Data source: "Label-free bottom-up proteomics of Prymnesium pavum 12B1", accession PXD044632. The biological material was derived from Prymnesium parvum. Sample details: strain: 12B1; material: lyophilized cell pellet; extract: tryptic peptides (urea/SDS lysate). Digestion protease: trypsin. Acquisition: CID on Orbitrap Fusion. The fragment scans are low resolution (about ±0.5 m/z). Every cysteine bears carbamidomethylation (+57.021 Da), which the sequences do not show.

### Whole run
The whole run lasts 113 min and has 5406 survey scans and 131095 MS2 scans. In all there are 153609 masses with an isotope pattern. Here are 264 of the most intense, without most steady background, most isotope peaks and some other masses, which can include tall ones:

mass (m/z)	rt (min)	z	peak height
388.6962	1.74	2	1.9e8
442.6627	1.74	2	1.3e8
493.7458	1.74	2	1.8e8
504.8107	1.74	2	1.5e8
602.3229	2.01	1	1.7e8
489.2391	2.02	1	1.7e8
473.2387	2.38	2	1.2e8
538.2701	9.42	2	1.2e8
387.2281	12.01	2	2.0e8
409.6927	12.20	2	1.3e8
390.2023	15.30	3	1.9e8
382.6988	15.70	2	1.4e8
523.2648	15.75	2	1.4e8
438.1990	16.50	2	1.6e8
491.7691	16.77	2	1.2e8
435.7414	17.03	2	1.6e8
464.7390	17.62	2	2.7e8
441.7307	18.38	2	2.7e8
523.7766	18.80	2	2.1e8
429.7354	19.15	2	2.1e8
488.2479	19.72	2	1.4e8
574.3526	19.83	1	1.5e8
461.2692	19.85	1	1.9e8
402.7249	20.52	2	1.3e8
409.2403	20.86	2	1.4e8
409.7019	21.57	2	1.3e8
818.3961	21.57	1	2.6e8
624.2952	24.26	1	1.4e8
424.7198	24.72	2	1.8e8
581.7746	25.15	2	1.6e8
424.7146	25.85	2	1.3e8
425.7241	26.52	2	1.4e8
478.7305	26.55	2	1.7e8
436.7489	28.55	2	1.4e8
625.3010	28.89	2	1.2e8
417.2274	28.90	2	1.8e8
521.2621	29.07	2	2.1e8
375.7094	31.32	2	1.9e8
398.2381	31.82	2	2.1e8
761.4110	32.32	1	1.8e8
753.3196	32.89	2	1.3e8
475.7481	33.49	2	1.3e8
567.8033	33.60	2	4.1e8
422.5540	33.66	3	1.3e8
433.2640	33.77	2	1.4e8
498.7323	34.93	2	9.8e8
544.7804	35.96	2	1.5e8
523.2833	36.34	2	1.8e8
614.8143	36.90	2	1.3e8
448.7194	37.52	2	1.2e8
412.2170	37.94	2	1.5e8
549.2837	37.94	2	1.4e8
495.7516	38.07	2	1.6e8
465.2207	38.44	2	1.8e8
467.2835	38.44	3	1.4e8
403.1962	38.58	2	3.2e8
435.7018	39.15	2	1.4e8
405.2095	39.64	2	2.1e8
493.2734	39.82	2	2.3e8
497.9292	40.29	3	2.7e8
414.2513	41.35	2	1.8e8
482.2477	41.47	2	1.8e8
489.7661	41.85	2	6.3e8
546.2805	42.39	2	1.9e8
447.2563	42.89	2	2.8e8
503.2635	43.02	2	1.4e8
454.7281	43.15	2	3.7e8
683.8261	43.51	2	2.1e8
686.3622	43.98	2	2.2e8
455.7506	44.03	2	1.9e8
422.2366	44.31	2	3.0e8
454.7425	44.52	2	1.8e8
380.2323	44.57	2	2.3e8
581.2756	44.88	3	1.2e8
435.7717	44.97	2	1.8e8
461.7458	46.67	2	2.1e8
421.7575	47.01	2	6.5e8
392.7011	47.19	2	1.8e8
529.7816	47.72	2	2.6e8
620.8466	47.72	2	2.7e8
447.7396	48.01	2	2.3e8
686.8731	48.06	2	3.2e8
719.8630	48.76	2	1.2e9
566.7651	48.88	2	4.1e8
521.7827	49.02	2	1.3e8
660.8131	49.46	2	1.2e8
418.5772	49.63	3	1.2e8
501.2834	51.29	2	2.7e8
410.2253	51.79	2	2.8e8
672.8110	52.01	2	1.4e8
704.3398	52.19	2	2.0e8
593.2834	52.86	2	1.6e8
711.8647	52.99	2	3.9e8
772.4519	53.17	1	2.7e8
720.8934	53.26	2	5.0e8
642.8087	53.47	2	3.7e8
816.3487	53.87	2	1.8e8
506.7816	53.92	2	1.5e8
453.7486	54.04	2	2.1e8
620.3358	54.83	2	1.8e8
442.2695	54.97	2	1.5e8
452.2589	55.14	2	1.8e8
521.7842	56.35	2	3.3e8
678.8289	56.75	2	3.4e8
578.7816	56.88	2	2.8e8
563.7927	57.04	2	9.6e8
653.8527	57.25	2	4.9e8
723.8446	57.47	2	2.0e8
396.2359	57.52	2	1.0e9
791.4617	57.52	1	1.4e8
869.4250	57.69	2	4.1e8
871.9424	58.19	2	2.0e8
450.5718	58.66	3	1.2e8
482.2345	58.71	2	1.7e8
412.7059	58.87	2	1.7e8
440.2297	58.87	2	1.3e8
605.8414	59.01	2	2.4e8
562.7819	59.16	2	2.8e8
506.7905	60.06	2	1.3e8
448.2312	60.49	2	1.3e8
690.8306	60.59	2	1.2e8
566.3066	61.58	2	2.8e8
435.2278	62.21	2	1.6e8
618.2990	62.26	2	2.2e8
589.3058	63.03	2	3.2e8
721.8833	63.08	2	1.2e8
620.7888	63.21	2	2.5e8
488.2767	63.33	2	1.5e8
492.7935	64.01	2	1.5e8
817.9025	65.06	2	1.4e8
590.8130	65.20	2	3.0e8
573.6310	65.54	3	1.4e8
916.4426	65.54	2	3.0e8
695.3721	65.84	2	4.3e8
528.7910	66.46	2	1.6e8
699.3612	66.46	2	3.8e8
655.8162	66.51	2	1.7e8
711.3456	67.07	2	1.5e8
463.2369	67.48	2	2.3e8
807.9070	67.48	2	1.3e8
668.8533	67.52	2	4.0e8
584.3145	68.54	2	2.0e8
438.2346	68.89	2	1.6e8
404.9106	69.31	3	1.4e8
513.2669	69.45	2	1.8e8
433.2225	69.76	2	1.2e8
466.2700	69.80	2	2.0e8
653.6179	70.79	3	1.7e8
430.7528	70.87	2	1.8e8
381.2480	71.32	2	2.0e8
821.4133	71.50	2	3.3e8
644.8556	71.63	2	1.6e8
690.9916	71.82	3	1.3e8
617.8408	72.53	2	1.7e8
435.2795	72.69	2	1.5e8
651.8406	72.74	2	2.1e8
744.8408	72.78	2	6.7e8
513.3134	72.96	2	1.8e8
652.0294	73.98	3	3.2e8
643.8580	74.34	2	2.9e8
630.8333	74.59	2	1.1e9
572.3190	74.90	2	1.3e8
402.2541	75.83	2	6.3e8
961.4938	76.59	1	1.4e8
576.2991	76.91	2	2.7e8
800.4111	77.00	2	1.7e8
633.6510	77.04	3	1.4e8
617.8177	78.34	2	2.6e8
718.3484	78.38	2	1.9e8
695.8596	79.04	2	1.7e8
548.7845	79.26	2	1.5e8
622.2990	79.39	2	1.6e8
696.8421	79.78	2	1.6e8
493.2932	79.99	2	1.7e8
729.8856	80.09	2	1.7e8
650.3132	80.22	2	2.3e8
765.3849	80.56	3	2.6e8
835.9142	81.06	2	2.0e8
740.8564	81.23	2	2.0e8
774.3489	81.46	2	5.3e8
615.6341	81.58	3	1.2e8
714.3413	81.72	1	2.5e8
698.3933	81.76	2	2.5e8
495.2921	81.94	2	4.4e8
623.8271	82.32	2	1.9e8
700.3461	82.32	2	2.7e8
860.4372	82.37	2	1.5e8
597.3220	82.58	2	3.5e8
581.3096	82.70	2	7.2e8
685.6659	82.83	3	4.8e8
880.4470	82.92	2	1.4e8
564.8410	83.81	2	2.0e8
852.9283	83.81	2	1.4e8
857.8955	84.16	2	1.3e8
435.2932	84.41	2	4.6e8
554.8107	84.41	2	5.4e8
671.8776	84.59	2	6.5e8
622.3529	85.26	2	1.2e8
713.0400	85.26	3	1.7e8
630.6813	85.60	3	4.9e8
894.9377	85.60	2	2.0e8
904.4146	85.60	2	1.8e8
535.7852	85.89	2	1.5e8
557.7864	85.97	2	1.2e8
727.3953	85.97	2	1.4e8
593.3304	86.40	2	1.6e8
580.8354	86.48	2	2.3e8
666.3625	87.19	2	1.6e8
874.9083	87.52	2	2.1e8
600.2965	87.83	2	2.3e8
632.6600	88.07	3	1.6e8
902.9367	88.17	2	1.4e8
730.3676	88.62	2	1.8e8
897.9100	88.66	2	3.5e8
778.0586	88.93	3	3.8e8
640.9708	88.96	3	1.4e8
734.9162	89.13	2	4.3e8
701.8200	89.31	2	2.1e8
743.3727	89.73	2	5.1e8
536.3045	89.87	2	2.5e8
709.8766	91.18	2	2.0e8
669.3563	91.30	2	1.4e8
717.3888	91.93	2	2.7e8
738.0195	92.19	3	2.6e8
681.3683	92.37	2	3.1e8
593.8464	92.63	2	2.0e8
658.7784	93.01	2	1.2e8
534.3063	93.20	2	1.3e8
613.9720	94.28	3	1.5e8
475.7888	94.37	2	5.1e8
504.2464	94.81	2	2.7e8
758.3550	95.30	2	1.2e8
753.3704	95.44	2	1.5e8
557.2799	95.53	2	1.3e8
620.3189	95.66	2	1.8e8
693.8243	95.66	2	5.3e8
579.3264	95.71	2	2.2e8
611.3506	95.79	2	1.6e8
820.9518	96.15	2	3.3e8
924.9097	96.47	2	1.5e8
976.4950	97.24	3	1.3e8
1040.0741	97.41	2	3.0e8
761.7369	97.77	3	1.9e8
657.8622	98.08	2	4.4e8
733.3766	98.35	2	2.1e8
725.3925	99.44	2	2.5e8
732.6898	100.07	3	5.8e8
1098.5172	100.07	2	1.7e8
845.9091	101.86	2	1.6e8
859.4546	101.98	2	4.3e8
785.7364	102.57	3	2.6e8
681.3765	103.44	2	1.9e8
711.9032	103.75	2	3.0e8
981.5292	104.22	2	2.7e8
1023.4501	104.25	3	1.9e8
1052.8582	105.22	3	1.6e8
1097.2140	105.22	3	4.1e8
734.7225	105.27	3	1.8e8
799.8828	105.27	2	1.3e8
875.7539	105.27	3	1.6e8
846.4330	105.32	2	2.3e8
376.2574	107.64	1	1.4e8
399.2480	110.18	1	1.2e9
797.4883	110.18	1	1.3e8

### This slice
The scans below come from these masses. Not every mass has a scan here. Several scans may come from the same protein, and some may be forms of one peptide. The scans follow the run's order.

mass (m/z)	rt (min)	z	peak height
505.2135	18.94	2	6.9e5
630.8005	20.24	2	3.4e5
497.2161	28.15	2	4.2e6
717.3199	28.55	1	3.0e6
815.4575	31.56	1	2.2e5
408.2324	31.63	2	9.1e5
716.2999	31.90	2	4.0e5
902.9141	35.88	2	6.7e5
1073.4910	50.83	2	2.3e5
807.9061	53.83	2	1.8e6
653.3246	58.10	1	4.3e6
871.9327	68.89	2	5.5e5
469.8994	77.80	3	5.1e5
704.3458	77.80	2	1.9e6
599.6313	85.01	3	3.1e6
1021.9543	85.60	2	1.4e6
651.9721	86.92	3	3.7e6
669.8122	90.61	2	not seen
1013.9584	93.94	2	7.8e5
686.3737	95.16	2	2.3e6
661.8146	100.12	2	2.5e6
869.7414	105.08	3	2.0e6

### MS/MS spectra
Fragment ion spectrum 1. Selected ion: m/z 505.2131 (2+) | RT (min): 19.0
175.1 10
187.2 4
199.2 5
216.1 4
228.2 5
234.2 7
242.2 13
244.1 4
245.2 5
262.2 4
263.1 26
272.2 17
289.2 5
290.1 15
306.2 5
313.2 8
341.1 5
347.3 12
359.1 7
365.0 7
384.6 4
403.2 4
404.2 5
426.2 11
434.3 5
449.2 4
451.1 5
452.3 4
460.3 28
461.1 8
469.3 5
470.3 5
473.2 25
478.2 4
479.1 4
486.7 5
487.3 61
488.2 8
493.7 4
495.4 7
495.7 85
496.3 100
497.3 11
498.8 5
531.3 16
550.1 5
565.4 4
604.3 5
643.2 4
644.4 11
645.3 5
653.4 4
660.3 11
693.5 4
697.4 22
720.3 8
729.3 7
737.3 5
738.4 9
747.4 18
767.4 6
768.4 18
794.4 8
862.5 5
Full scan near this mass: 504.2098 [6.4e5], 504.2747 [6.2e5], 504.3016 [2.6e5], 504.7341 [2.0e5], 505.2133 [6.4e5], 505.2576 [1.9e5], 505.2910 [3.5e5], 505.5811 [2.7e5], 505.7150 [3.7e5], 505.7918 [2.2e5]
Interpreted peaks: 175.1 -> y1 | 245.2 -> b2-H2O | 263.1 -> b2 | 272.2 -> y2-H2O | 290.1 -> y2 | 403.2 -> y3 | 451.1 -> a4 | 460.3 -> y4 | 496.3 -> parent-H2O(2+) | 531.3 -> y5 | 660.3 -> y6 | 720.3 -> b7 | 729.3 -> y7-H2O | 747.4 -> y7 | 862.5 -> y8
Best match: M(ox)DSEAGLDR
Assignment confidence: confident, 99%
From: K Homology domain-containing protein (AB1Y20_014588, A0AB34IB10)

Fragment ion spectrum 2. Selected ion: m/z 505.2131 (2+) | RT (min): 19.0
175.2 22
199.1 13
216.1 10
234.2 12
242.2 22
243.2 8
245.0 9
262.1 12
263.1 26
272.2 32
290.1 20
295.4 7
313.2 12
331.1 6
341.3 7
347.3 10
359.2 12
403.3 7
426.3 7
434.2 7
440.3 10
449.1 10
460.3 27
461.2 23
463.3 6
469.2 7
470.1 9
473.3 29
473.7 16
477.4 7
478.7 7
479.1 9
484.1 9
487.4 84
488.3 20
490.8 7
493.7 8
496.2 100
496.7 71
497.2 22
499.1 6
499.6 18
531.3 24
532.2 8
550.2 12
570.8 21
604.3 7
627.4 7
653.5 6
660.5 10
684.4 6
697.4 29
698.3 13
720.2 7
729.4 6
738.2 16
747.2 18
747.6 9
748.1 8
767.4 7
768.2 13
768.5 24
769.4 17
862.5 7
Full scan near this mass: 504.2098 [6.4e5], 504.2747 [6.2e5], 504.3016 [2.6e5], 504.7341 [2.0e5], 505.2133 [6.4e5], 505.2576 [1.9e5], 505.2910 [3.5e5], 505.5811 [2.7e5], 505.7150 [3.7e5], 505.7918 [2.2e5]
The same precursor as scan 1 and at about the same time. The peaks in common include that scan's b2, b7, y1, y2, y3, y4, y5 and y8.
Interpreted peaks: 175.2 -> y1 | 245.0 -> b2-H2O | 263.1 -> b2 | 272.2 -> y2-H2O | 290.1 -> y2 | 403.3 -> y3 | 460.3 -> y4 | 479.1 -> b4 | 496.2 -> parent-H2O(2+) | 531.3 -> y5 | 550.2 -> b5 | 720.2 -> b7 | 729.4 -> y7-H2O | 862.5 -> y8
Best match: M(ox)DSEAGLDR
Assignment confidence: confident, 99%
From: K Homology domain-containing protein (AB1Y20_014588, A0AB34IB10)

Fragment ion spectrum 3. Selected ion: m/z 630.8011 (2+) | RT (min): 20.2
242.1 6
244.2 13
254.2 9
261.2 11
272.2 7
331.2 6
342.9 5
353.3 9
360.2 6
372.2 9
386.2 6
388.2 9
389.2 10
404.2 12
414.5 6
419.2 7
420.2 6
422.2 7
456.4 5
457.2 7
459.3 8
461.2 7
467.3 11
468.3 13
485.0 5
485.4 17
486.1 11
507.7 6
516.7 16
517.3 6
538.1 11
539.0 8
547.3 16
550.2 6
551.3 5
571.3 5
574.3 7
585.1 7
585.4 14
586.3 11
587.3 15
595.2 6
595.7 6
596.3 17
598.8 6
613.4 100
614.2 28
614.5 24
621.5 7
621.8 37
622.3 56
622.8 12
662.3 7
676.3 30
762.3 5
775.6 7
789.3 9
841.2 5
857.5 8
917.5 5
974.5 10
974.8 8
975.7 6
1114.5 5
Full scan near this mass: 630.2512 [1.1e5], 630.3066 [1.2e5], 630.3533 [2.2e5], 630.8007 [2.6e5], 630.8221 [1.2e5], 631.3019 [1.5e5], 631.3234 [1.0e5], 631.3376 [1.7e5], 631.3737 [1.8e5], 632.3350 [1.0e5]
Interpreted peaks: 244.2 -> y2 | 404.2 -> y3 | 457.2 -> y4-H2O | 459.3 -> y8(2+) | 571.3 -> y5-H2O | 585.4 -> b6 | 622.3 -> parent-H2O(2+) | 676.3 -> y6 | 789.3 -> y7 | 857.5 -> b9 | 917.5 -> y8 | 974.5 -> y9 | 1114.5 -> b11
Best match: GQTGQISNACPK
Assignment confidence: confident, 99%
From: SAP domain-containing protein (AB1Y20_009436, A0AB34K5P4)

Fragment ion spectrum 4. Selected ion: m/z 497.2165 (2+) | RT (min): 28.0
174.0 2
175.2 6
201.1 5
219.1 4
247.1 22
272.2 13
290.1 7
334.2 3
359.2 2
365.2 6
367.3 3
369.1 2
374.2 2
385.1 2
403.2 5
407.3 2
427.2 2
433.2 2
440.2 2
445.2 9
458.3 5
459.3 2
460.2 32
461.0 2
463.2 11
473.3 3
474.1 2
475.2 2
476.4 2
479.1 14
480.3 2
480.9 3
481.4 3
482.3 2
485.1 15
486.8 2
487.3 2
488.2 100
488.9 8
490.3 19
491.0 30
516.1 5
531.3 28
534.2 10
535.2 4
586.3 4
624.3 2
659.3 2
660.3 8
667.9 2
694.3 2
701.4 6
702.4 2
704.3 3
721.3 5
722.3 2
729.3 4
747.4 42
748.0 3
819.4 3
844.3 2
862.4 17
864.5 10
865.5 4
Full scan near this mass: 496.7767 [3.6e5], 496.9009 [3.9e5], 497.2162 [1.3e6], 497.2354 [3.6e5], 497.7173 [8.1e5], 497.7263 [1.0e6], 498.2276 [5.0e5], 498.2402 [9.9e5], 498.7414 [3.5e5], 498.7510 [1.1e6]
Against scan 1, this peptide measures about 15.99 Da lighter. Recurring here: scan 1's y1, y2, y3, y4, y5, y6, y7 and y8. Shifted by that mass: that scan's b2 to 247.1, b7 to 704.3.
Interpreted peaks: 175.2 -> y1 | 219.1 -> a2 | 247.1 -> b2 | 272.2 -> y2-H2O | 290.1 -> y2 | 334.2 -> b3 | 403.2 -> y3 | 445.2 -> b4-H2O | 460.2 -> y4 | 463.2 -> b4 | 488.2 -> parent-H2O(2+) | 516.1 -> b5-H2O | 531.3 -> y5 | 534.2 -> b5 | 535.2 -> b5 iso1 | 660.3 -> y6 | 704.3 -> b7 | 729.3 -> y7-H2O | 747.4 -> y7 | 819.4 -> b8 | 862.4 -> y8
Best match: MDSEAGLDR
Assignment confidence: confident, 99%
From: K Homology domain-containing protein (AB1Y20_014588, A0AB34IB10)

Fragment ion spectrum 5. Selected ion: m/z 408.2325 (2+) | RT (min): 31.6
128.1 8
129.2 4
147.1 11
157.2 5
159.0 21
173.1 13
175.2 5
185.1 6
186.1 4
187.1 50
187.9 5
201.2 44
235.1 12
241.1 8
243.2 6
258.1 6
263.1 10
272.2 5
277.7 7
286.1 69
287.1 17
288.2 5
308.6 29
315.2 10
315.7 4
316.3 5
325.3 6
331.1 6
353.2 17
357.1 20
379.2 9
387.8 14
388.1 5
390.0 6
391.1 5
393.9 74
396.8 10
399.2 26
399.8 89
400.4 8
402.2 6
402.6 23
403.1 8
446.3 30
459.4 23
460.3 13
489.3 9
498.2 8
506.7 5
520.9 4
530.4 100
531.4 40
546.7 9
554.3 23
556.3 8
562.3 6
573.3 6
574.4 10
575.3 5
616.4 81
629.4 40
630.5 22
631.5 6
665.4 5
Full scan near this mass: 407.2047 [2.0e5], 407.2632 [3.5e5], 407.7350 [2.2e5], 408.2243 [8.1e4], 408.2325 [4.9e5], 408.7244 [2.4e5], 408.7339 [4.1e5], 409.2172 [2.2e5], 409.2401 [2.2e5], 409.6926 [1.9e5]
Interpreted peaks: 147.1 -> y1 | 159.0 -> a2 | 187.1 -> b2 | 258.1 -> a3 | 286.1 -> b3 | 315.2 -> y7(2+) | 331.1 -> y3 | 357.1 -> b4 | 399.2 -> parent-H2O(2+) | 459.4 -> y5 | 530.4 -> y6 | 531.4 -> y6 iso1 | 629.4 -> y7
Best match: DAVAGALAK
Assignment confidence: confident, 98%
From: SAP domain-containing protein (AB1Y20_009436, A0AB34K5P4)

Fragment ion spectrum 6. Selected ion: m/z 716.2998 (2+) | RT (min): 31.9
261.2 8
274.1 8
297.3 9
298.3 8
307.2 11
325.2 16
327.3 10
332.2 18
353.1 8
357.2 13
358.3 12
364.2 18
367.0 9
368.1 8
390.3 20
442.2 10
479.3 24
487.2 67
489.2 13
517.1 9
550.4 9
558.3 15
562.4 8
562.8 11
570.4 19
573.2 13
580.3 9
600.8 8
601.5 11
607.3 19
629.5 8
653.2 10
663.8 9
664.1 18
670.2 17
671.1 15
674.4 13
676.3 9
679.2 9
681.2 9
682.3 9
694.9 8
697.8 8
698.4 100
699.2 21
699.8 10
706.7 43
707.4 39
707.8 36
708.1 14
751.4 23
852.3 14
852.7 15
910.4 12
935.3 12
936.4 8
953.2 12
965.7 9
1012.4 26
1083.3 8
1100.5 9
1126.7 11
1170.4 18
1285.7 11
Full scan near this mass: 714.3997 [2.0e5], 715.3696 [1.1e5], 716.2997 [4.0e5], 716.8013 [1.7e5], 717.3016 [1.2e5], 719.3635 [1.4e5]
Interpreted peaks: 261.2 -> y2 | 332.2 -> y3 | 479.3 -> y4 | 550.4 -> y5 | 580.3 -> b5 | 607.3 -> y11(2+) | 664.1 -> b6-NH3 or y6 | 681.2 -> b6 | 707.4 -> parent-H2O(2+) | 751.4 -> y7 | 852.3 -> y8 | 935.3 -> b9-H2O | 953.2 -> b9 | 1012.4 -> y9 | 1083.3 -> b10-NH3 | 1100.5 -> b10 | 1126.7 -> y10 | 1285.7 -> b12
Best match: MSSNCTSNAFANK
Assignment confidence: confident, 99%
From: SAP domain-containing protein (AB1Y20_009436, A0AB34K5P4)

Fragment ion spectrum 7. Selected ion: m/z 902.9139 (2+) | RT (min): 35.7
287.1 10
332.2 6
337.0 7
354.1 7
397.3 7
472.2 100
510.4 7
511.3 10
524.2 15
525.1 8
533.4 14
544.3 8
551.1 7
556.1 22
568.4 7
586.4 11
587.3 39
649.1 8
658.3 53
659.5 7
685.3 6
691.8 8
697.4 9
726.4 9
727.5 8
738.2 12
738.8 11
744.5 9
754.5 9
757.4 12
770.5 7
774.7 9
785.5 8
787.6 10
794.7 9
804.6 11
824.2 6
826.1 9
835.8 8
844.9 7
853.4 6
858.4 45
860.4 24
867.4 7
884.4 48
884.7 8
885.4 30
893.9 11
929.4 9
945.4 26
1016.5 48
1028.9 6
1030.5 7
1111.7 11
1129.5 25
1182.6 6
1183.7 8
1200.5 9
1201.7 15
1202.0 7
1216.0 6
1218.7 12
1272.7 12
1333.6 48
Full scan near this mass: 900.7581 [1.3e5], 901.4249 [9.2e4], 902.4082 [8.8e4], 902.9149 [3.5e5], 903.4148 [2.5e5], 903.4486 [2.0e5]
Interpreted peaks: 472.2 -> y4 | 586.4 -> b6-H2O | 587.3 -> y5 | 658.3 -> y6 | 659.5 -> y6 iso1 | 744.5 -> y15(2+) | 757.4 -> y7 | 858.4 -> y8 | 860.4 -> b9 | 893.9 -> parent-H2O(2+) | 929.4 -> b10-H2O | 945.4 -> y9 | 1016.5 -> y10 | 1030.5 -> b11-H2O | 1129.5 -> b12-H2O | 1201.7 -> y12 | 1218.7 -> b13 | 1272.7 -> y13 | 1333.6 -> b14
Best match: TTDSQAGQASTVADPEAR
Assignment confidence: confident, 99%
From: HECT domain-containing protein (AB1Y20_020755, A0AB34JUI4)

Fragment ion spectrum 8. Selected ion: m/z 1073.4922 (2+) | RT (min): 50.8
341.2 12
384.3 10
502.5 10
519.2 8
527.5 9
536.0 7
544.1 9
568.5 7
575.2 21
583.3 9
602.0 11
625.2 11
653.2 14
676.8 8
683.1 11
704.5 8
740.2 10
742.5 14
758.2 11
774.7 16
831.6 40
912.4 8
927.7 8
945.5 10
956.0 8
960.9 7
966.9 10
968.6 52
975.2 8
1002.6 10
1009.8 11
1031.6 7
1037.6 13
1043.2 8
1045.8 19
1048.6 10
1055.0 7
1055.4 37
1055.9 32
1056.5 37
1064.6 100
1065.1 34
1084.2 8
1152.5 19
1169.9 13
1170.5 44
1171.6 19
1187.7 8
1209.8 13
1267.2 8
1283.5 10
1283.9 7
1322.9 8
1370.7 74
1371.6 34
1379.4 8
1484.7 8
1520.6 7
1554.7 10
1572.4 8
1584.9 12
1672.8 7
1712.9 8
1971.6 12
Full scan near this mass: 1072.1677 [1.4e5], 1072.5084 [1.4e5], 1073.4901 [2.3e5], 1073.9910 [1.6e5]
Interpreted peaks: 384.3 -> b4-H2O | 544.1 -> b5-H2O | 575.2 -> y5 | 676.8 -> y12-H2O(2+) | 742.5 -> y13(2+) | 758.2 -> b7-H2O | 831.6 -> y7 | 968.6 -> y8 | 1064.6 -> parent-H2O(2+) | 1152.5 -> y10-H2O | 1170.5 -> y10 | 1171.6 -> y10 iso1 | 1283.5 -> y11 | 1370.7 -> y12 | 1371.6 -> y12 iso1 | 1554.7 -> b14-NH3 | 1584.9 -> y14 | 1672.8 -> b15
Best match: EQSGCTISISDHQQTGIER
Assignment confidence: confident, 99%
From: K Homology domain-containing protein (AB1Y20_014588, A0AB34IB10)

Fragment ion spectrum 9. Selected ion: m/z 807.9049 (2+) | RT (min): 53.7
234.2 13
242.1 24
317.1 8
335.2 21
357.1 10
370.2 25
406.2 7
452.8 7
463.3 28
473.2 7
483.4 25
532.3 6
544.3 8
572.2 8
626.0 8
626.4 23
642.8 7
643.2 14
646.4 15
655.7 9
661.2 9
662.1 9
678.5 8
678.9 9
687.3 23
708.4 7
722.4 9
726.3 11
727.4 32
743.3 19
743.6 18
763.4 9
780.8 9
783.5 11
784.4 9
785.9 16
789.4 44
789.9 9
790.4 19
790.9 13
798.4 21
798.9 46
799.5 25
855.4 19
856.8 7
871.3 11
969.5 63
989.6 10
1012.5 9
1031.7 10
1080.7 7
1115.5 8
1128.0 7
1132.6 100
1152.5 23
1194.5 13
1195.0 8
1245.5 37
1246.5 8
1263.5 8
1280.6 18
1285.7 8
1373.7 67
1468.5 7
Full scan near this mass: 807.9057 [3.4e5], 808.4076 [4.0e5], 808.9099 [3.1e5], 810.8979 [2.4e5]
Interpreted peaks: 234.2 -> y2 | 242.1 -> b2 | 317.1 -> y3-H2O | 335.2 -> y3 | 370.2 -> b3 | 406.2 -> y4 | 463.3 -> y5 | 483.4 -> b4 | 626.4 -> y6 | 646.4 -> b5 | 678.5 -> y12-H2O(2+) | 727.4 -> y7 | 798.9 -> parent-H2O(2+) | 855.4 -> y8 | 969.5 -> y9 | 989.6 -> b8 | 1115.5 -> y10-NH3 | 1132.6 -> y10 | 1152.5 -> b9 | 1245.5 -> y11 | 1246.5 -> y11 iso1 | 1263.5 -> b11-NH3 | 1280.6 -> b11 | 1373.7 -> y12
Best match: LQQIYNQTYGATSK
Assignment confidence: confident, 99%
From: SAP domain-containing protein (AB1Y20_009436, A0AB34K5P4)

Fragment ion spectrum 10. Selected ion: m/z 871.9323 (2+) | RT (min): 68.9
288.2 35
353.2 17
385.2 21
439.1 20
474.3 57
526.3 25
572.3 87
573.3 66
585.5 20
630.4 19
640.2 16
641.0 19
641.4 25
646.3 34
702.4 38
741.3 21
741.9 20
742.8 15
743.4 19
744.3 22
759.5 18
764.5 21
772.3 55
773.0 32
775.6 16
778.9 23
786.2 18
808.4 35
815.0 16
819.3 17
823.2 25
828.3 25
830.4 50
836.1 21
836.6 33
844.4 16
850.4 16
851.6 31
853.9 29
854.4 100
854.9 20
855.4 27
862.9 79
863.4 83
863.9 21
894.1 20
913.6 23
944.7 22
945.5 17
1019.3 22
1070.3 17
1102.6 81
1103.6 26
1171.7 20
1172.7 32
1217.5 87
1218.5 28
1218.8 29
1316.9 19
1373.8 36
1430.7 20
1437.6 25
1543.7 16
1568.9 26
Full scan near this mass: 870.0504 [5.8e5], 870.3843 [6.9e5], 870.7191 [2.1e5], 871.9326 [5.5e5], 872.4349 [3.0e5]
Interpreted peaks: 288.2 -> y2 | 353.2 -> b4-NH3 | 474.3 -> y4 | 526.3 -> b6 | 641.4 -> b7 | 702.4 -> y6 | 772.3 -> y15(2+) | 830.4 -> y7 | 836.6 -> y16(2+) | 863.4 -> parent-H2O(2+) | 913.6 -> b10 | 1102.6 -> y10 | 1103.6 -> y10 iso1 | 1217.5 -> y11 | 1218.5 -> y11 iso1 | 1373.8 -> y13 | 1430.7 -> y14 | 1437.6 -> b15-H2O | 1543.7 -> y15 | 1568.9 -> b16
Best match: AQLGGVDGSQQEVDALR
Assignment confidence: confident, 99%
From: Uncharacterized protein (AB1Y20_020496, A0AB34JXB7)

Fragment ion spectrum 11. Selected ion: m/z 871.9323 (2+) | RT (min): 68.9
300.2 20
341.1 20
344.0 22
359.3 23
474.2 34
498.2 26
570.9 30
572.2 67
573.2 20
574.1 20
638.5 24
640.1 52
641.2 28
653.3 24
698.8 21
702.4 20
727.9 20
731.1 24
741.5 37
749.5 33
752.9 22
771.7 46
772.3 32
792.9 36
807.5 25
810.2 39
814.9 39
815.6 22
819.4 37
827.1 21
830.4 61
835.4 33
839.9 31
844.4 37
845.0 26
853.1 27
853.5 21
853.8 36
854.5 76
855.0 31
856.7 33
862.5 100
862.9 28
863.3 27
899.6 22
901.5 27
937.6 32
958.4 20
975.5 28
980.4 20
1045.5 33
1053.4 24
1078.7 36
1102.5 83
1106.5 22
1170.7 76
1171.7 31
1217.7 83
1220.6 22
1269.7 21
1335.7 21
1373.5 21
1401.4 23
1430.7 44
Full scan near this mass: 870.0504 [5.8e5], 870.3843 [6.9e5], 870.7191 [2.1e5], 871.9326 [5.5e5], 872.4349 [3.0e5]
Same precursor as scan 10 and at about the same time. Recurring here: that scan's y4, y6, y7, y10, y11, y14 and y15(2+).
Interpreted peaks: 359.3 -> y3 | 474.2 -> y4 | 498.2 -> a6 | 702.4 -> y6 | 772.3 -> y15(2+) | 830.4 -> y7 | 862.9 -> parent-H2O(2+) | 958.4 -> y8 | 1045.5 -> y9 | 1102.5 -> y10 | 1217.7 -> y11 | 1269.7 -> b13 | 1430.7 -> y14
Best match: AQLGGVDGSQQEVDALR
Assignment confidence: confident, 99%
From: Uncharacterized protein (AB1Y20_020496, A0AB34JXB7)

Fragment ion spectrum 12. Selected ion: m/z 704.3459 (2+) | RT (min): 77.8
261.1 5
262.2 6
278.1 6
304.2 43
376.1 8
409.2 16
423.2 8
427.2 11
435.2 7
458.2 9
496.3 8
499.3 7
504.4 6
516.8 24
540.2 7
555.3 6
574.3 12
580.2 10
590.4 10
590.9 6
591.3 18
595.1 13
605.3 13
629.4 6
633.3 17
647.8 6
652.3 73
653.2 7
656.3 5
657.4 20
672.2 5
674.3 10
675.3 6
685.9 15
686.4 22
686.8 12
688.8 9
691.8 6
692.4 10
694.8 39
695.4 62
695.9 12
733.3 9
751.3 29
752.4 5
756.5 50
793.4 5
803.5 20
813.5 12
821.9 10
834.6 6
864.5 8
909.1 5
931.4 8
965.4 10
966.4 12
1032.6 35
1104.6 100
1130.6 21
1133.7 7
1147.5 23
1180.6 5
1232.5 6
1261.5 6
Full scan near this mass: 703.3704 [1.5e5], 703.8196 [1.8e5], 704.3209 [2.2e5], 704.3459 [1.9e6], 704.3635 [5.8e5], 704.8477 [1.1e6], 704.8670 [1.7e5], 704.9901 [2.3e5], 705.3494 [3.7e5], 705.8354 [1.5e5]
Interpreted peaks: 261.1 -> b2 | 262.2 -> y2 | 376.1 -> b3 | 409.2 -> y3 | 516.8 -> y10(2+) | 574.3 -> y11(2+) | 595.1 -> y5 | 629.4 -> a6 | 647.8 -> y12(2+) | 652.3 -> y6 | 653.2 -> y6 iso1 | 657.4 -> b6 | 695.4 -> parent-H2O(2+) | 733.3 -> y7-H2O | 751.3 -> y7 | 752.4 -> y7 iso1 | 756.5 -> b7 | 813.5 -> b8 | 864.5 -> y8 | 1032.6 -> y10 | 1130.6 -> y11-NH3 | 1147.5 -> y11
Best match: LFDPALVGGEM(ox)SR
Assignment confidence: confident, 99%
From: phenylalanine--tRNA ligase (AB1Y20_018735, A0AB34JSA5)

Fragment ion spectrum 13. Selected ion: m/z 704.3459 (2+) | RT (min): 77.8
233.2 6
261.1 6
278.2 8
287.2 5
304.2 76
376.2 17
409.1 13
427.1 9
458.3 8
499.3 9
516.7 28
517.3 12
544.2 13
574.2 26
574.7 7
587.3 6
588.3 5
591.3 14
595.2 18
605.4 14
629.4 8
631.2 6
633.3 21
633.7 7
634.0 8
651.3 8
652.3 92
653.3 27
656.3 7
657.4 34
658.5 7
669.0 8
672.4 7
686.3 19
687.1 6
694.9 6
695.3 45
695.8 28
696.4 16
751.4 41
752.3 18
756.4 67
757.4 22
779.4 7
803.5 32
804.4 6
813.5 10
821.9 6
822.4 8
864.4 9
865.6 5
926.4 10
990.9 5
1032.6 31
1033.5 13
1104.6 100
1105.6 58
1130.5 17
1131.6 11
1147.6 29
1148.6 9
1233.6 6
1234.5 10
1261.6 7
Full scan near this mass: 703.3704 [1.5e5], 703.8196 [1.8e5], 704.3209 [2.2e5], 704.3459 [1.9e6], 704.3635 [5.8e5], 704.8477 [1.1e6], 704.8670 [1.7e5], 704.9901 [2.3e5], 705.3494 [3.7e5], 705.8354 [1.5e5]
The same precursor as scan 12 and at about the same time. Recurring here: that scan's y5, y6, y7, y8, y10, y10(2+), y11 and y11(2+).
Interpreted peaks: 233.2 -> a2 | 261.1 -> b2 | 376.2 -> b3 | 409.1 -> y3 | 516.7 -> y10(2+) | 544.2 -> b5 | 574.2 -> y11(2+) | 595.2 -> y5 | 629.4 -> a6 | 652.3 -> y6 | 653.3 -> y6 iso1 | 657.4 -> b6 | 658.5 -> b6 iso1 | 695.3 -> parent-H2O(2+) | 751.4 -> y7 | 752.3 -> y7 iso1 | 756.4 -> b7 | 757.4 -> b7 iso1 | 813.5 -> b8 | 864.4 -> y8 | 865.6 -> y8 iso1 | 1032.6 -> y10 | 1033.5 -> y10 iso1 | 1130.5 -> y11-NH3 | 1131.6 -> y11-NH3 iso1 | 1147.6 -> y11 | 1148.6 -> y11 iso1 | 1233.6 -> b12
Best match: LFDPALVGGEM(ox)SR
Assignment confidence: confident, 99%
From: phenylalanine--tRNA ligase (AB1Y20_018735, A0AB34JSA5)

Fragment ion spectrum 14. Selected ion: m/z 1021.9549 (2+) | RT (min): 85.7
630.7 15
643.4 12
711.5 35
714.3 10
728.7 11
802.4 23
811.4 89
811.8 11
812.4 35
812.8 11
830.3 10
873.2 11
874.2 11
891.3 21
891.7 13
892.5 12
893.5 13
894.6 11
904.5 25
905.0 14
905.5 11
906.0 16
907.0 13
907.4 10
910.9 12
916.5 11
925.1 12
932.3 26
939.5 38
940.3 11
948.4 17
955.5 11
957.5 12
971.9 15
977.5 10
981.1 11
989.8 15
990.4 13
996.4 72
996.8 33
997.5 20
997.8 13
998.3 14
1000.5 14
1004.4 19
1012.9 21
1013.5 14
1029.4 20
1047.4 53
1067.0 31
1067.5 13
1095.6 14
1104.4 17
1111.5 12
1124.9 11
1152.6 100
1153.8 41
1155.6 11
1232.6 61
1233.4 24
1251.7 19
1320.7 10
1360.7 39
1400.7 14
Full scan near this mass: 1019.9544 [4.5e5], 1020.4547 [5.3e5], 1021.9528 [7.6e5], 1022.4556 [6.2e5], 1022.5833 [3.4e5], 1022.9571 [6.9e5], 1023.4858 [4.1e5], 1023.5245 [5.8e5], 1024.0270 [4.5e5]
Interpreted peaks: 643.4 -> y5 | 714.3 -> y6 | 811.4 -> y7 | 891.3 -> b8 | 893.5 -> y17(2+) | 939.5 -> y9 | 948.4 -> b9 | 996.4 -> y10 | 1012.9 -> parent-H2O(2+) | 1029.4 -> b10-H2O | 1047.4 -> b10 | 1095.6 -> y11 | 1104.4 -> b11 | 1152.6 -> y12 | 1153.8 -> y12 iso1 | 1232.6 -> b13 | 1233.4 -> b13 iso1 | 1251.7 -> y13 | 1400.7 -> b15
Best match: GAEEM(ox)EEVGVGGAPASFSFR
Assignment confidence: confident, 99%
From: K Homology domain-containing protein (AB1Y20_014588, A0AB34IB10)

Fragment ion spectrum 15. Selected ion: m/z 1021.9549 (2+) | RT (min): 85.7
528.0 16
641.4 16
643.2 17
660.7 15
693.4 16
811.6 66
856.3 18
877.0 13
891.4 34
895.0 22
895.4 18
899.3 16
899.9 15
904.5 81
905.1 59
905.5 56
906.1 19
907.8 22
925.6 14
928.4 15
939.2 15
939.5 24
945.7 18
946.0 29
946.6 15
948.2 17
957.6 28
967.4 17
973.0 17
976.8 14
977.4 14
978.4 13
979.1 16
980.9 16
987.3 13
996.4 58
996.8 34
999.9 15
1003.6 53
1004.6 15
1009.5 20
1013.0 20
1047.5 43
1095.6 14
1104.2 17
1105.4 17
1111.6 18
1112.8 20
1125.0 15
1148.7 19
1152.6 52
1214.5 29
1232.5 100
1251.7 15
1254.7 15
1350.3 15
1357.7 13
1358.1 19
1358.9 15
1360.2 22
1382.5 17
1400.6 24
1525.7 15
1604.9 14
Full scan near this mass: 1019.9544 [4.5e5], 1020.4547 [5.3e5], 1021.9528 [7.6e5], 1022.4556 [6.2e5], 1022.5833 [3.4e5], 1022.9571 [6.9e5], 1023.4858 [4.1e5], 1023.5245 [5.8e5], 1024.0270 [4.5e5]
Same precursor as scan 14 and at about the same time. The peaks in common include scan 14's b15, y5, y7, y9, y10, y11, y12 and y13.
Interpreted peaks: 643.2 -> y5 | 811.6 -> y7 | 891.4 -> b8 | 939.5 -> y9 | 996.4 -> y10 | 1013.0 -> parent-H2O(2+) | 1047.5 -> b10 | 1095.6 -> y11 | 1152.6 -> y12 | 1214.5 -> b13-H2O | 1232.5 -> b13 | 1251.7 -> y13 | 1400.6 -> b15
Best match: GAEEM(ox)EEVGVGGAPASFSFR
Assignment confidence: fairly confident, 90%
From: K Homology domain-containing protein (AB1Y20_014588, A0AB34IB10)

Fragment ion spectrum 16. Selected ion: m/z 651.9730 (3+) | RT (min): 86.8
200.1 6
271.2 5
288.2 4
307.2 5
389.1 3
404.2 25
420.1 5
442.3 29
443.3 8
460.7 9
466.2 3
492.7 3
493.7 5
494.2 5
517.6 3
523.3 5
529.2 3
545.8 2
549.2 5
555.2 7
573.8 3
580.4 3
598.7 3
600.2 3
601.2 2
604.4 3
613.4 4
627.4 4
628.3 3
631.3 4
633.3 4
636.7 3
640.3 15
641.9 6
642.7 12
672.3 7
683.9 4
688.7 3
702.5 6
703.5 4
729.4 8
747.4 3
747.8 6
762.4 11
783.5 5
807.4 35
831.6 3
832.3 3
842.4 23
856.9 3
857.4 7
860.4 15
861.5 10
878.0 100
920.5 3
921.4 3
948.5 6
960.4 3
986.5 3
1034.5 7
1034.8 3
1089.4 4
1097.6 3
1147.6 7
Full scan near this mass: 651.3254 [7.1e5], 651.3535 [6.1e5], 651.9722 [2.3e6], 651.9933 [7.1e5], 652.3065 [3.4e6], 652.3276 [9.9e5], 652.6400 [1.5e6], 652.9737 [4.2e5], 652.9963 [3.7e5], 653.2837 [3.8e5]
Interpreted peaks: 200.1 -> b2 | 271.2 -> b3 | 404.2 -> y7(2+) | 460.7 -> y8(2+) | 466.2 -> y4 | 573.8 -> y10(2+) | 762.4 -> y13(2+) | 807.4 -> y7 | 842.4 -> y14(2+) | 878.0 -> y15(2+) | 920.5 -> y8 | 1034.5 -> b9 | 1147.6 -> b10
Best match: AQACFDDLLIPEDHPGR
Assignment confidence: confident, 99%
From: phenylalanine--tRNA ligase (AB1Y20_018735, A0AB34JSA5)

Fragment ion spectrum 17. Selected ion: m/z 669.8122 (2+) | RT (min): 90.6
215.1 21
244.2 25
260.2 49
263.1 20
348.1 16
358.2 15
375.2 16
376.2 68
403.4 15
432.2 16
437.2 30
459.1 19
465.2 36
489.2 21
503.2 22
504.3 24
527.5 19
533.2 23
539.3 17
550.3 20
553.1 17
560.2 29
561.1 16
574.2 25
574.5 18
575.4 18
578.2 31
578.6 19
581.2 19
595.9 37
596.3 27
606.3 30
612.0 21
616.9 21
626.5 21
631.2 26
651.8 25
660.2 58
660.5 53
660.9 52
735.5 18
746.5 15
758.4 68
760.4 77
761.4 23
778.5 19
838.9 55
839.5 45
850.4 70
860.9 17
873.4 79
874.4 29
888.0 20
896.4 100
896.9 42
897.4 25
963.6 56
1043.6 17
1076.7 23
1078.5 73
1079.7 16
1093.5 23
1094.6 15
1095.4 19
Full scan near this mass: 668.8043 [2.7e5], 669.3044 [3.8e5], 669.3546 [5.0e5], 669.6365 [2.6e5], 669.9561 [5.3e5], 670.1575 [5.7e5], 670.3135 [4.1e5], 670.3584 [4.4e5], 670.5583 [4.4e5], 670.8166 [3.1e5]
Interpreted peaks: 244.2 -> y2 | 263.1 -> b2 | 348.1 -> a3 | 358.2 -> y3 or b3-H2O | 376.2 -> b3 | 459.1 -> y4 | 489.2 -> b4 | 596.3 -> y10(2+) | 606.3 -> y5 | 660.5 -> parent-H2O(2+) | 735.5 -> y6 | 850.4 -> y7 | 963.6 -> y8 | 1076.7 -> y9 | 1095.4 -> b9
Best match: M(ox)DLIDEFTNPK
Assignment confidence: confident, 99%
From: phenylalanine--tRNA ligase (AB1Y20_018735, A0AB34JSA5)

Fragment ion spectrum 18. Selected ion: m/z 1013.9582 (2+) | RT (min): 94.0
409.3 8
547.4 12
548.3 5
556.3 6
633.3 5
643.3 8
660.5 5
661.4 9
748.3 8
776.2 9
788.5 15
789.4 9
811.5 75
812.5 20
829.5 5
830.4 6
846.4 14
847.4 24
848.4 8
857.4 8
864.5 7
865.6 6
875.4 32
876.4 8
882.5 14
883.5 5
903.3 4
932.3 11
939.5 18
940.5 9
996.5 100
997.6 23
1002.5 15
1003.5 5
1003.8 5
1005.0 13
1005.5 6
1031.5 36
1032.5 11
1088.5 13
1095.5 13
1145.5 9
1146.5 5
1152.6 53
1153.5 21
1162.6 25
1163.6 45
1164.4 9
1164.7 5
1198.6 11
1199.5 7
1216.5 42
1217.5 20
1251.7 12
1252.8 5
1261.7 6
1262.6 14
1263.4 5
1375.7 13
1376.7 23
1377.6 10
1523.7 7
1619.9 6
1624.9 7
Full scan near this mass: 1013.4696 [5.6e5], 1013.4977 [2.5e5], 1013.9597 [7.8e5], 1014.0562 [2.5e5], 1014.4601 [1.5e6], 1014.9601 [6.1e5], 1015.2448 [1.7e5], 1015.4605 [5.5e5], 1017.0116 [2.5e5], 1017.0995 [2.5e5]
Relative to scan 14, this peptide measures about 15.99 Da lighter. The peaks in common include scan 14's y5, y7, y9, y10, y11, y12 and y13. Shifted by that mass: that scan's b8 to 875.4, b9 to 932.3, b10 to 1031.5, b11 to 1088.5, b13 to 1216.5.
Interpreted peaks: 409.3 -> y3 | 556.3 -> y4 | 643.3 -> y5 | 748.3 -> a7 | 776.2 -> b7 | 811.5 -> y7 | 812.5 -> y7 iso1 | 847.4 -> a8 | 857.4 -> b8-H2O | 864.5 -> y8-H2O | 875.4 -> b8 | 876.4 -> b8 iso1 | 882.5 -> y8 | 883.5 -> y8 iso1 | 932.3 -> b9 | 939.5 -> y9 | 940.5 -> y9 iso1 | 996.5 -> y10 | 997.6 -> y10 iso1 | 1005.0 -> parent-H2O(2+) | 1031.5 -> b10 | 1032.5 -> b10 iso1 | 1088.5 -> b11 | 1095.5 -> y11 | 1145.5 -> b12 | 1146.5 -> b12 iso1 | 1152.6 -> y12 | 1153.5 -> y12 iso1 | 1198.6 -> b13-H2O | 1216.5 -> b13 | 1217.5 -> b13 iso1 | 1251.7 -> y13 | 1252.8 -> y13 iso1
Best match: GAEEMEEVGVGGAPASFSFR
Assignment confidence: confident, 99%
From: K Homology domain-containing protein (AB1Y20_014588, A0AB34IB10)

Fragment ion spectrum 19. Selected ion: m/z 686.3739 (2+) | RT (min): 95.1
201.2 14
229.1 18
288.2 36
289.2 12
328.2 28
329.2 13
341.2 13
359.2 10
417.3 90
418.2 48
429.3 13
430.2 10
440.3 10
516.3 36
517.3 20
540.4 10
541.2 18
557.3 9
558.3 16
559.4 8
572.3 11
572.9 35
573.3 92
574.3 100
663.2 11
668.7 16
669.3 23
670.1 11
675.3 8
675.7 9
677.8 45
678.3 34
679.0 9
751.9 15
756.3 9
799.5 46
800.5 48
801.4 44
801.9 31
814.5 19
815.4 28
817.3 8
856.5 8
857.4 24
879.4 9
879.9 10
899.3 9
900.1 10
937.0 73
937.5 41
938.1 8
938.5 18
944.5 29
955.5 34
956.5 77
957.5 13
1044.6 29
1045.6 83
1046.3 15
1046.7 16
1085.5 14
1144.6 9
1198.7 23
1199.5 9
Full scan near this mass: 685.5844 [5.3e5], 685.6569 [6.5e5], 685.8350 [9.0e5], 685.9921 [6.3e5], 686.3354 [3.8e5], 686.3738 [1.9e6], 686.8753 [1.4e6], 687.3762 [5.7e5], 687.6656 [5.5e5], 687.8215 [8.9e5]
Interpreted peaks: 201.2 -> a2 | 229.1 -> b2 | 288.2 -> y2 | 328.2 -> b3 | 417.3 -> y3 | 429.3 -> b4 | 516.3 -> y4 | 558.3 -> b5 | 559.4 -> b5 iso1 | 572.3 -> y10(2+) | 573.3 -> y5 | 669.3 -> b6-NH3 | 677.8 -> parent-H2O(2+) | 678.3 -> parent-NH3(2+) | 799.5 -> b7 | 814.5 -> y7 | 856.5 -> b8 | 937.5 -> b9-H2O | 955.5 -> b9 | 1044.6 -> y9
Best match: DLVTEQLGVELR
Assignment confidence: confident, 99%
From: phenylalanine--tRNA ligase (AB1Y20_018735, A0AB34JSA5)

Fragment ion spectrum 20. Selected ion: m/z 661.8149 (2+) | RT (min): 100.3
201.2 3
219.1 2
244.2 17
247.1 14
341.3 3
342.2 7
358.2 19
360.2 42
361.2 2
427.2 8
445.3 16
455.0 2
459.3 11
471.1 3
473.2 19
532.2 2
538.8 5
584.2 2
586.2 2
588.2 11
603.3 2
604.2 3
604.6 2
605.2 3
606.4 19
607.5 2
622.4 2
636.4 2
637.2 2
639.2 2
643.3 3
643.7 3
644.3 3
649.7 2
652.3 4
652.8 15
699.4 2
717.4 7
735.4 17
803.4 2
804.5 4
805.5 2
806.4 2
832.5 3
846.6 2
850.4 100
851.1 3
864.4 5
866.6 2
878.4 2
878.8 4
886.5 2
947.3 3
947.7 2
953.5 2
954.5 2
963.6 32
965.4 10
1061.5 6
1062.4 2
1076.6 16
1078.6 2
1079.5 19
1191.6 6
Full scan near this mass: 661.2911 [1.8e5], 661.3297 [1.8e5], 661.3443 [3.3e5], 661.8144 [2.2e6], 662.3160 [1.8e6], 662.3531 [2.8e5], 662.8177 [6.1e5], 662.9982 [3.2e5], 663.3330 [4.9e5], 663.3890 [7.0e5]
Against scan 17, the neutral mass is about 15.99 Da lighter. Shared peaks include scan 17's y2, y4, y5, y6, y7, y8 and y9. Shifted by that mass: scan 17's b2 to 247.1, b3 to 360.2, b4 to 473.2, b9 to 1079.5.
Interpreted peaks: 219.1 -> a2 | 244.2 -> y2 | 247.1 -> b2 | 341.3 -> y3-NH3 | 342.2 -> b3-H2O | 358.2 -> y3 | 360.2 -> b3 | 361.2 -> b3 iso1 | 445.3 -> a4 | 459.3 -> y4 | 473.2 -> b4 | 538.8 -> y9(2+) | 588.2 -> b5 | 606.4 -> y5 | 607.5 -> y5 iso1 | 652.8 -> parent-H2O(2+) | 699.4 -> b6-H2O | 735.4 -> y6 | 832.5 -> y7-H2O | 850.4 -> y7 | 864.4 -> b7 | 963.6 -> y8 | 965.4 -> b8 | 1061.5 -> b9-H2O | 1062.4 -> b9-H2O iso1 | 1076.6 -> y9 | 1079.5 -> b9 | 1191.6 -> y10
Best match: MDLIDEFTNPK
Assignment confidence: confident, 99%
From: phenylalanine--tRNA ligase (AB1Y20_018735, A0AB34JSA5)

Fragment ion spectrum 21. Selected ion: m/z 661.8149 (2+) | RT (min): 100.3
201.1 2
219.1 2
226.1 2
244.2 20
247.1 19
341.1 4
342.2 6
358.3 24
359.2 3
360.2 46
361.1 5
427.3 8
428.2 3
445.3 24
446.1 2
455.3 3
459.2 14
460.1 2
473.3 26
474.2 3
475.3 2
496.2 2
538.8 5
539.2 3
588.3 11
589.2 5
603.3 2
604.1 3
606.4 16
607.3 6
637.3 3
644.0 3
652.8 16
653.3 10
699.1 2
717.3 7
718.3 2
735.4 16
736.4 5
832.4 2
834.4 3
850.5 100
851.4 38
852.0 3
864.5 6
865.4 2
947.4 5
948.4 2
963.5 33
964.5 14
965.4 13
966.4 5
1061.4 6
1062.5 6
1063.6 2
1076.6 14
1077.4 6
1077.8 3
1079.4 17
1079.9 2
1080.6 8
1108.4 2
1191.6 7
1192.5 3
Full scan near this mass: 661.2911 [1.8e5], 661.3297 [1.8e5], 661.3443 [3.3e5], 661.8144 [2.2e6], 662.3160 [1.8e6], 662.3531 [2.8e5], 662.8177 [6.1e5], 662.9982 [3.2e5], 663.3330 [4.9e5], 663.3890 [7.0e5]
Same precursor as scan 20 and at about the same time. The peaks in common include scan 20's y4, y5, y6, y7, y8, y9, y9(2+) and y10.
Interpreted peaks: 219.1 -> a2 | 226.1 -> y2-H2O | 244.2 -> y2 | 247.1 -> b2 | 341.1 -> y3-NH3 | 342.2 -> b3-H2O | 358.3 -> y3 | 359.2 -> y3 iso1 | 360.2 -> b3 | 361.1 -> b3 iso1 | 445.3 -> a4 | 455.3 -> b4-H2O | 459.2 -> y4 | 460.1 -> y4 iso1 | 473.3 -> b4 | 474.2 -> b4 iso1 | 538.8 -> y9(2+) | 588.3 -> b5 | 606.4 -> y5 | 607.3 -> y5 iso1 | 652.8 -> parent-H2O(2+) | 717.3 -> b6 | 735.4 -> y6 | 736.4 -> y6 iso1 | 832.4 -> y7-H2O | 850.5 -> y7 | 851.4 -> y7 iso1 | 864.5 -> b7 | 865.4 -> b7 iso1 | 947.4 -> b8-H2O | 948.4 -> b8-H2O iso1 | 963.5 -> y8 | 964.5 -> y8 iso1 | 1061.4 -> b9-H2O | 1062.5 -> b9-NH3 | 1063.6 -> b9-NH3 iso1 | 1076.6 -> y9 | 1077.4 -> y9 iso1 | 1079.4 -> b9 | 1191.6 -> y10 | 1192.5 -> y10 iso1
Best match: MDLIDEFTNPK
Assignment confidence: confident, 99%
From: phenylalanine--tRNA ligase (AB1Y20_018735, A0AB34JSA5)

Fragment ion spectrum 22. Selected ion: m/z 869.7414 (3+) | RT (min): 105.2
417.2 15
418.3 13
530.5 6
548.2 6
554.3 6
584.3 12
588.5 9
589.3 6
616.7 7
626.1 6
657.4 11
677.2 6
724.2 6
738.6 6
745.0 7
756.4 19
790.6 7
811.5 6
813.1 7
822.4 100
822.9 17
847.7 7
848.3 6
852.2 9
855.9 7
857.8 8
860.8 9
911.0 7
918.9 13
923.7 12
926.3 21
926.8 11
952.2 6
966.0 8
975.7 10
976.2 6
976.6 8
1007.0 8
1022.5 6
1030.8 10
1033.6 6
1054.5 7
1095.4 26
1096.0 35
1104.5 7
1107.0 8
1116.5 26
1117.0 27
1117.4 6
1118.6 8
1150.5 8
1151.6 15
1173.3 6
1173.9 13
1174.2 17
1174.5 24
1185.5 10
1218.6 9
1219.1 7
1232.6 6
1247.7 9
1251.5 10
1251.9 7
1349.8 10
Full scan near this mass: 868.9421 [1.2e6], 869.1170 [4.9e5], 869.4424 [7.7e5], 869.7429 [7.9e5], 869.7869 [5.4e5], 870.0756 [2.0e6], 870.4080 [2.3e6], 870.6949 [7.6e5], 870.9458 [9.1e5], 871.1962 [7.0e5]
Compared with scan 12, this peptide measures about 1199.53 Da heavier. Recurring here: scan 12's b6 and b7. Moved by the same mass, divided by the ion's charge: that scan's y10(2+) to 1117.0 (y20(2+) here), y11(2+) to 1174.2 (y21(2+) here), y12(2+) to 1247.7 (y22(2+) here).
Interpreted peaks: 548.2 -> y5 | 657.4 -> b6 | 677.2 -> y6 | 756.4 -> b7 | 926.3 -> y16(2+) | 966.0 -> b17(2+) | 1030.8 -> b18(2+) | 1117.0 -> y20(2+) | 1174.2 -> y21(2+) | 1247.7 -> y22(2+)
Best match: LFDPALVGGEMSREEWLESPGCK
Assignment confidence: fairly confident, 90%
From: phenylalanine--tRNA ligase (AB1Y20_018735, A0AB34JSA5)

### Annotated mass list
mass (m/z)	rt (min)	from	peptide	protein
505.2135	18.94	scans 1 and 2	M(ox)DSEAGLDR	K Homology domain-containing protein (A0AB34IB10)
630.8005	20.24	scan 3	GQTGQISNACPK	SAP domain-containing protein (A0AB34K5P4)
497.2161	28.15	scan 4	MDSEAGLDR	K Homology domain-containing protein (A0AB34IB10)
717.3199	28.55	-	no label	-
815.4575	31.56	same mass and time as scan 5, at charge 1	DAVAGALAK	SAP domain-containing protein (A0AB34K5P4)
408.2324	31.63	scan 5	DAVAGALAK	SAP domain-containing protein (A0AB34K5P4)
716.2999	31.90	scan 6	MSSNCTSNAFANK	SAP domain-containing protein (A0AB34K5P4)
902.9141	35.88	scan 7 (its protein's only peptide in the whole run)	TTDSQAGQASTVADPEAR	HECT domain-containing protein (A0AB34JUI4) (rests on one peptide)
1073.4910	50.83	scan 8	EQSGCTISISDHQQTGIER	K Homology domain-containing protein (A0AB34IB10)
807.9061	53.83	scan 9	LQQIYNQTYGATSK	SAP domain-containing protein (A0AB34K5P4)
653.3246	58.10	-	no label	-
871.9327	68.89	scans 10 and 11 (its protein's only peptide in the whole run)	AQLGGVDGSQQEVDALR	Uncharacterized protein (A0AB34JXB7) (rests on one peptide)
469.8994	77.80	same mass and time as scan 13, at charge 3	LFDPALVGGEM(ox)SR	phenylalanine--tRNA ligase (A0AB34JSA5)
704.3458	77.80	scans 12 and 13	LFDPALVGGEM(ox)SR	phenylalanine--tRNA ligase (A0AB34JSA5)
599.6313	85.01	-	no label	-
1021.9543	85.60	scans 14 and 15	GAEEM(ox)EEVGVGGAPASFSFR	K Homology domain-containing protein (A0AB34IB10)
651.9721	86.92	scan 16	AQACFDDLLIPEDHPGR	phenylalanine--tRNA ligase (A0AB34JSA5)
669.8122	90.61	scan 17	M(ox)DLIDEFTNPK	phenylalanine--tRNA ligase (A0AB34JSA5)
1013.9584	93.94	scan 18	GAEEMEEVGVGGAPASFSFR	K Homology domain-containing protein (A0AB34IB10)
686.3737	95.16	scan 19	DLVTEQLGVELR	phenylalanine--tRNA ligase (A0AB34JSA5)
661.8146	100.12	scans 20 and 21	MDLIDEFTNPK	phenylalanine--tRNA ligase (A0AB34JSA5)
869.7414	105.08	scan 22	LFDPALVGGEMSREEWLESPGCK	phenylalanine--tRNA ligase (A0AB34JSA5)

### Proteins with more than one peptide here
- Scans 1, 2, 4, 8, 14, 15 and 18: 3 peptides of K Homology domain-containing protein (AB1Y20_014588, A0AB34IB10). These scans cover residues 4-23, 47-65 and 138-146 of its 316 residues.
- Scans 3, 5, 6 and 9: 4 peptides of SAP domain-containing protein (AB1Y20_009436, A0AB34K5P4). These scans cover residues 300-312, 337-345, 401-412 and 473-486 of its 489 residues.
- Scans 12, 13, 16, 17, 19, 20, 21 and 22: 5 peptides of phenylalanine--tRNA ligase (AB1Y20_018735, A0AB34JSA5). These scans cover residues 121-137, 208-230, 384-394 and 427-438 of its 438 residues.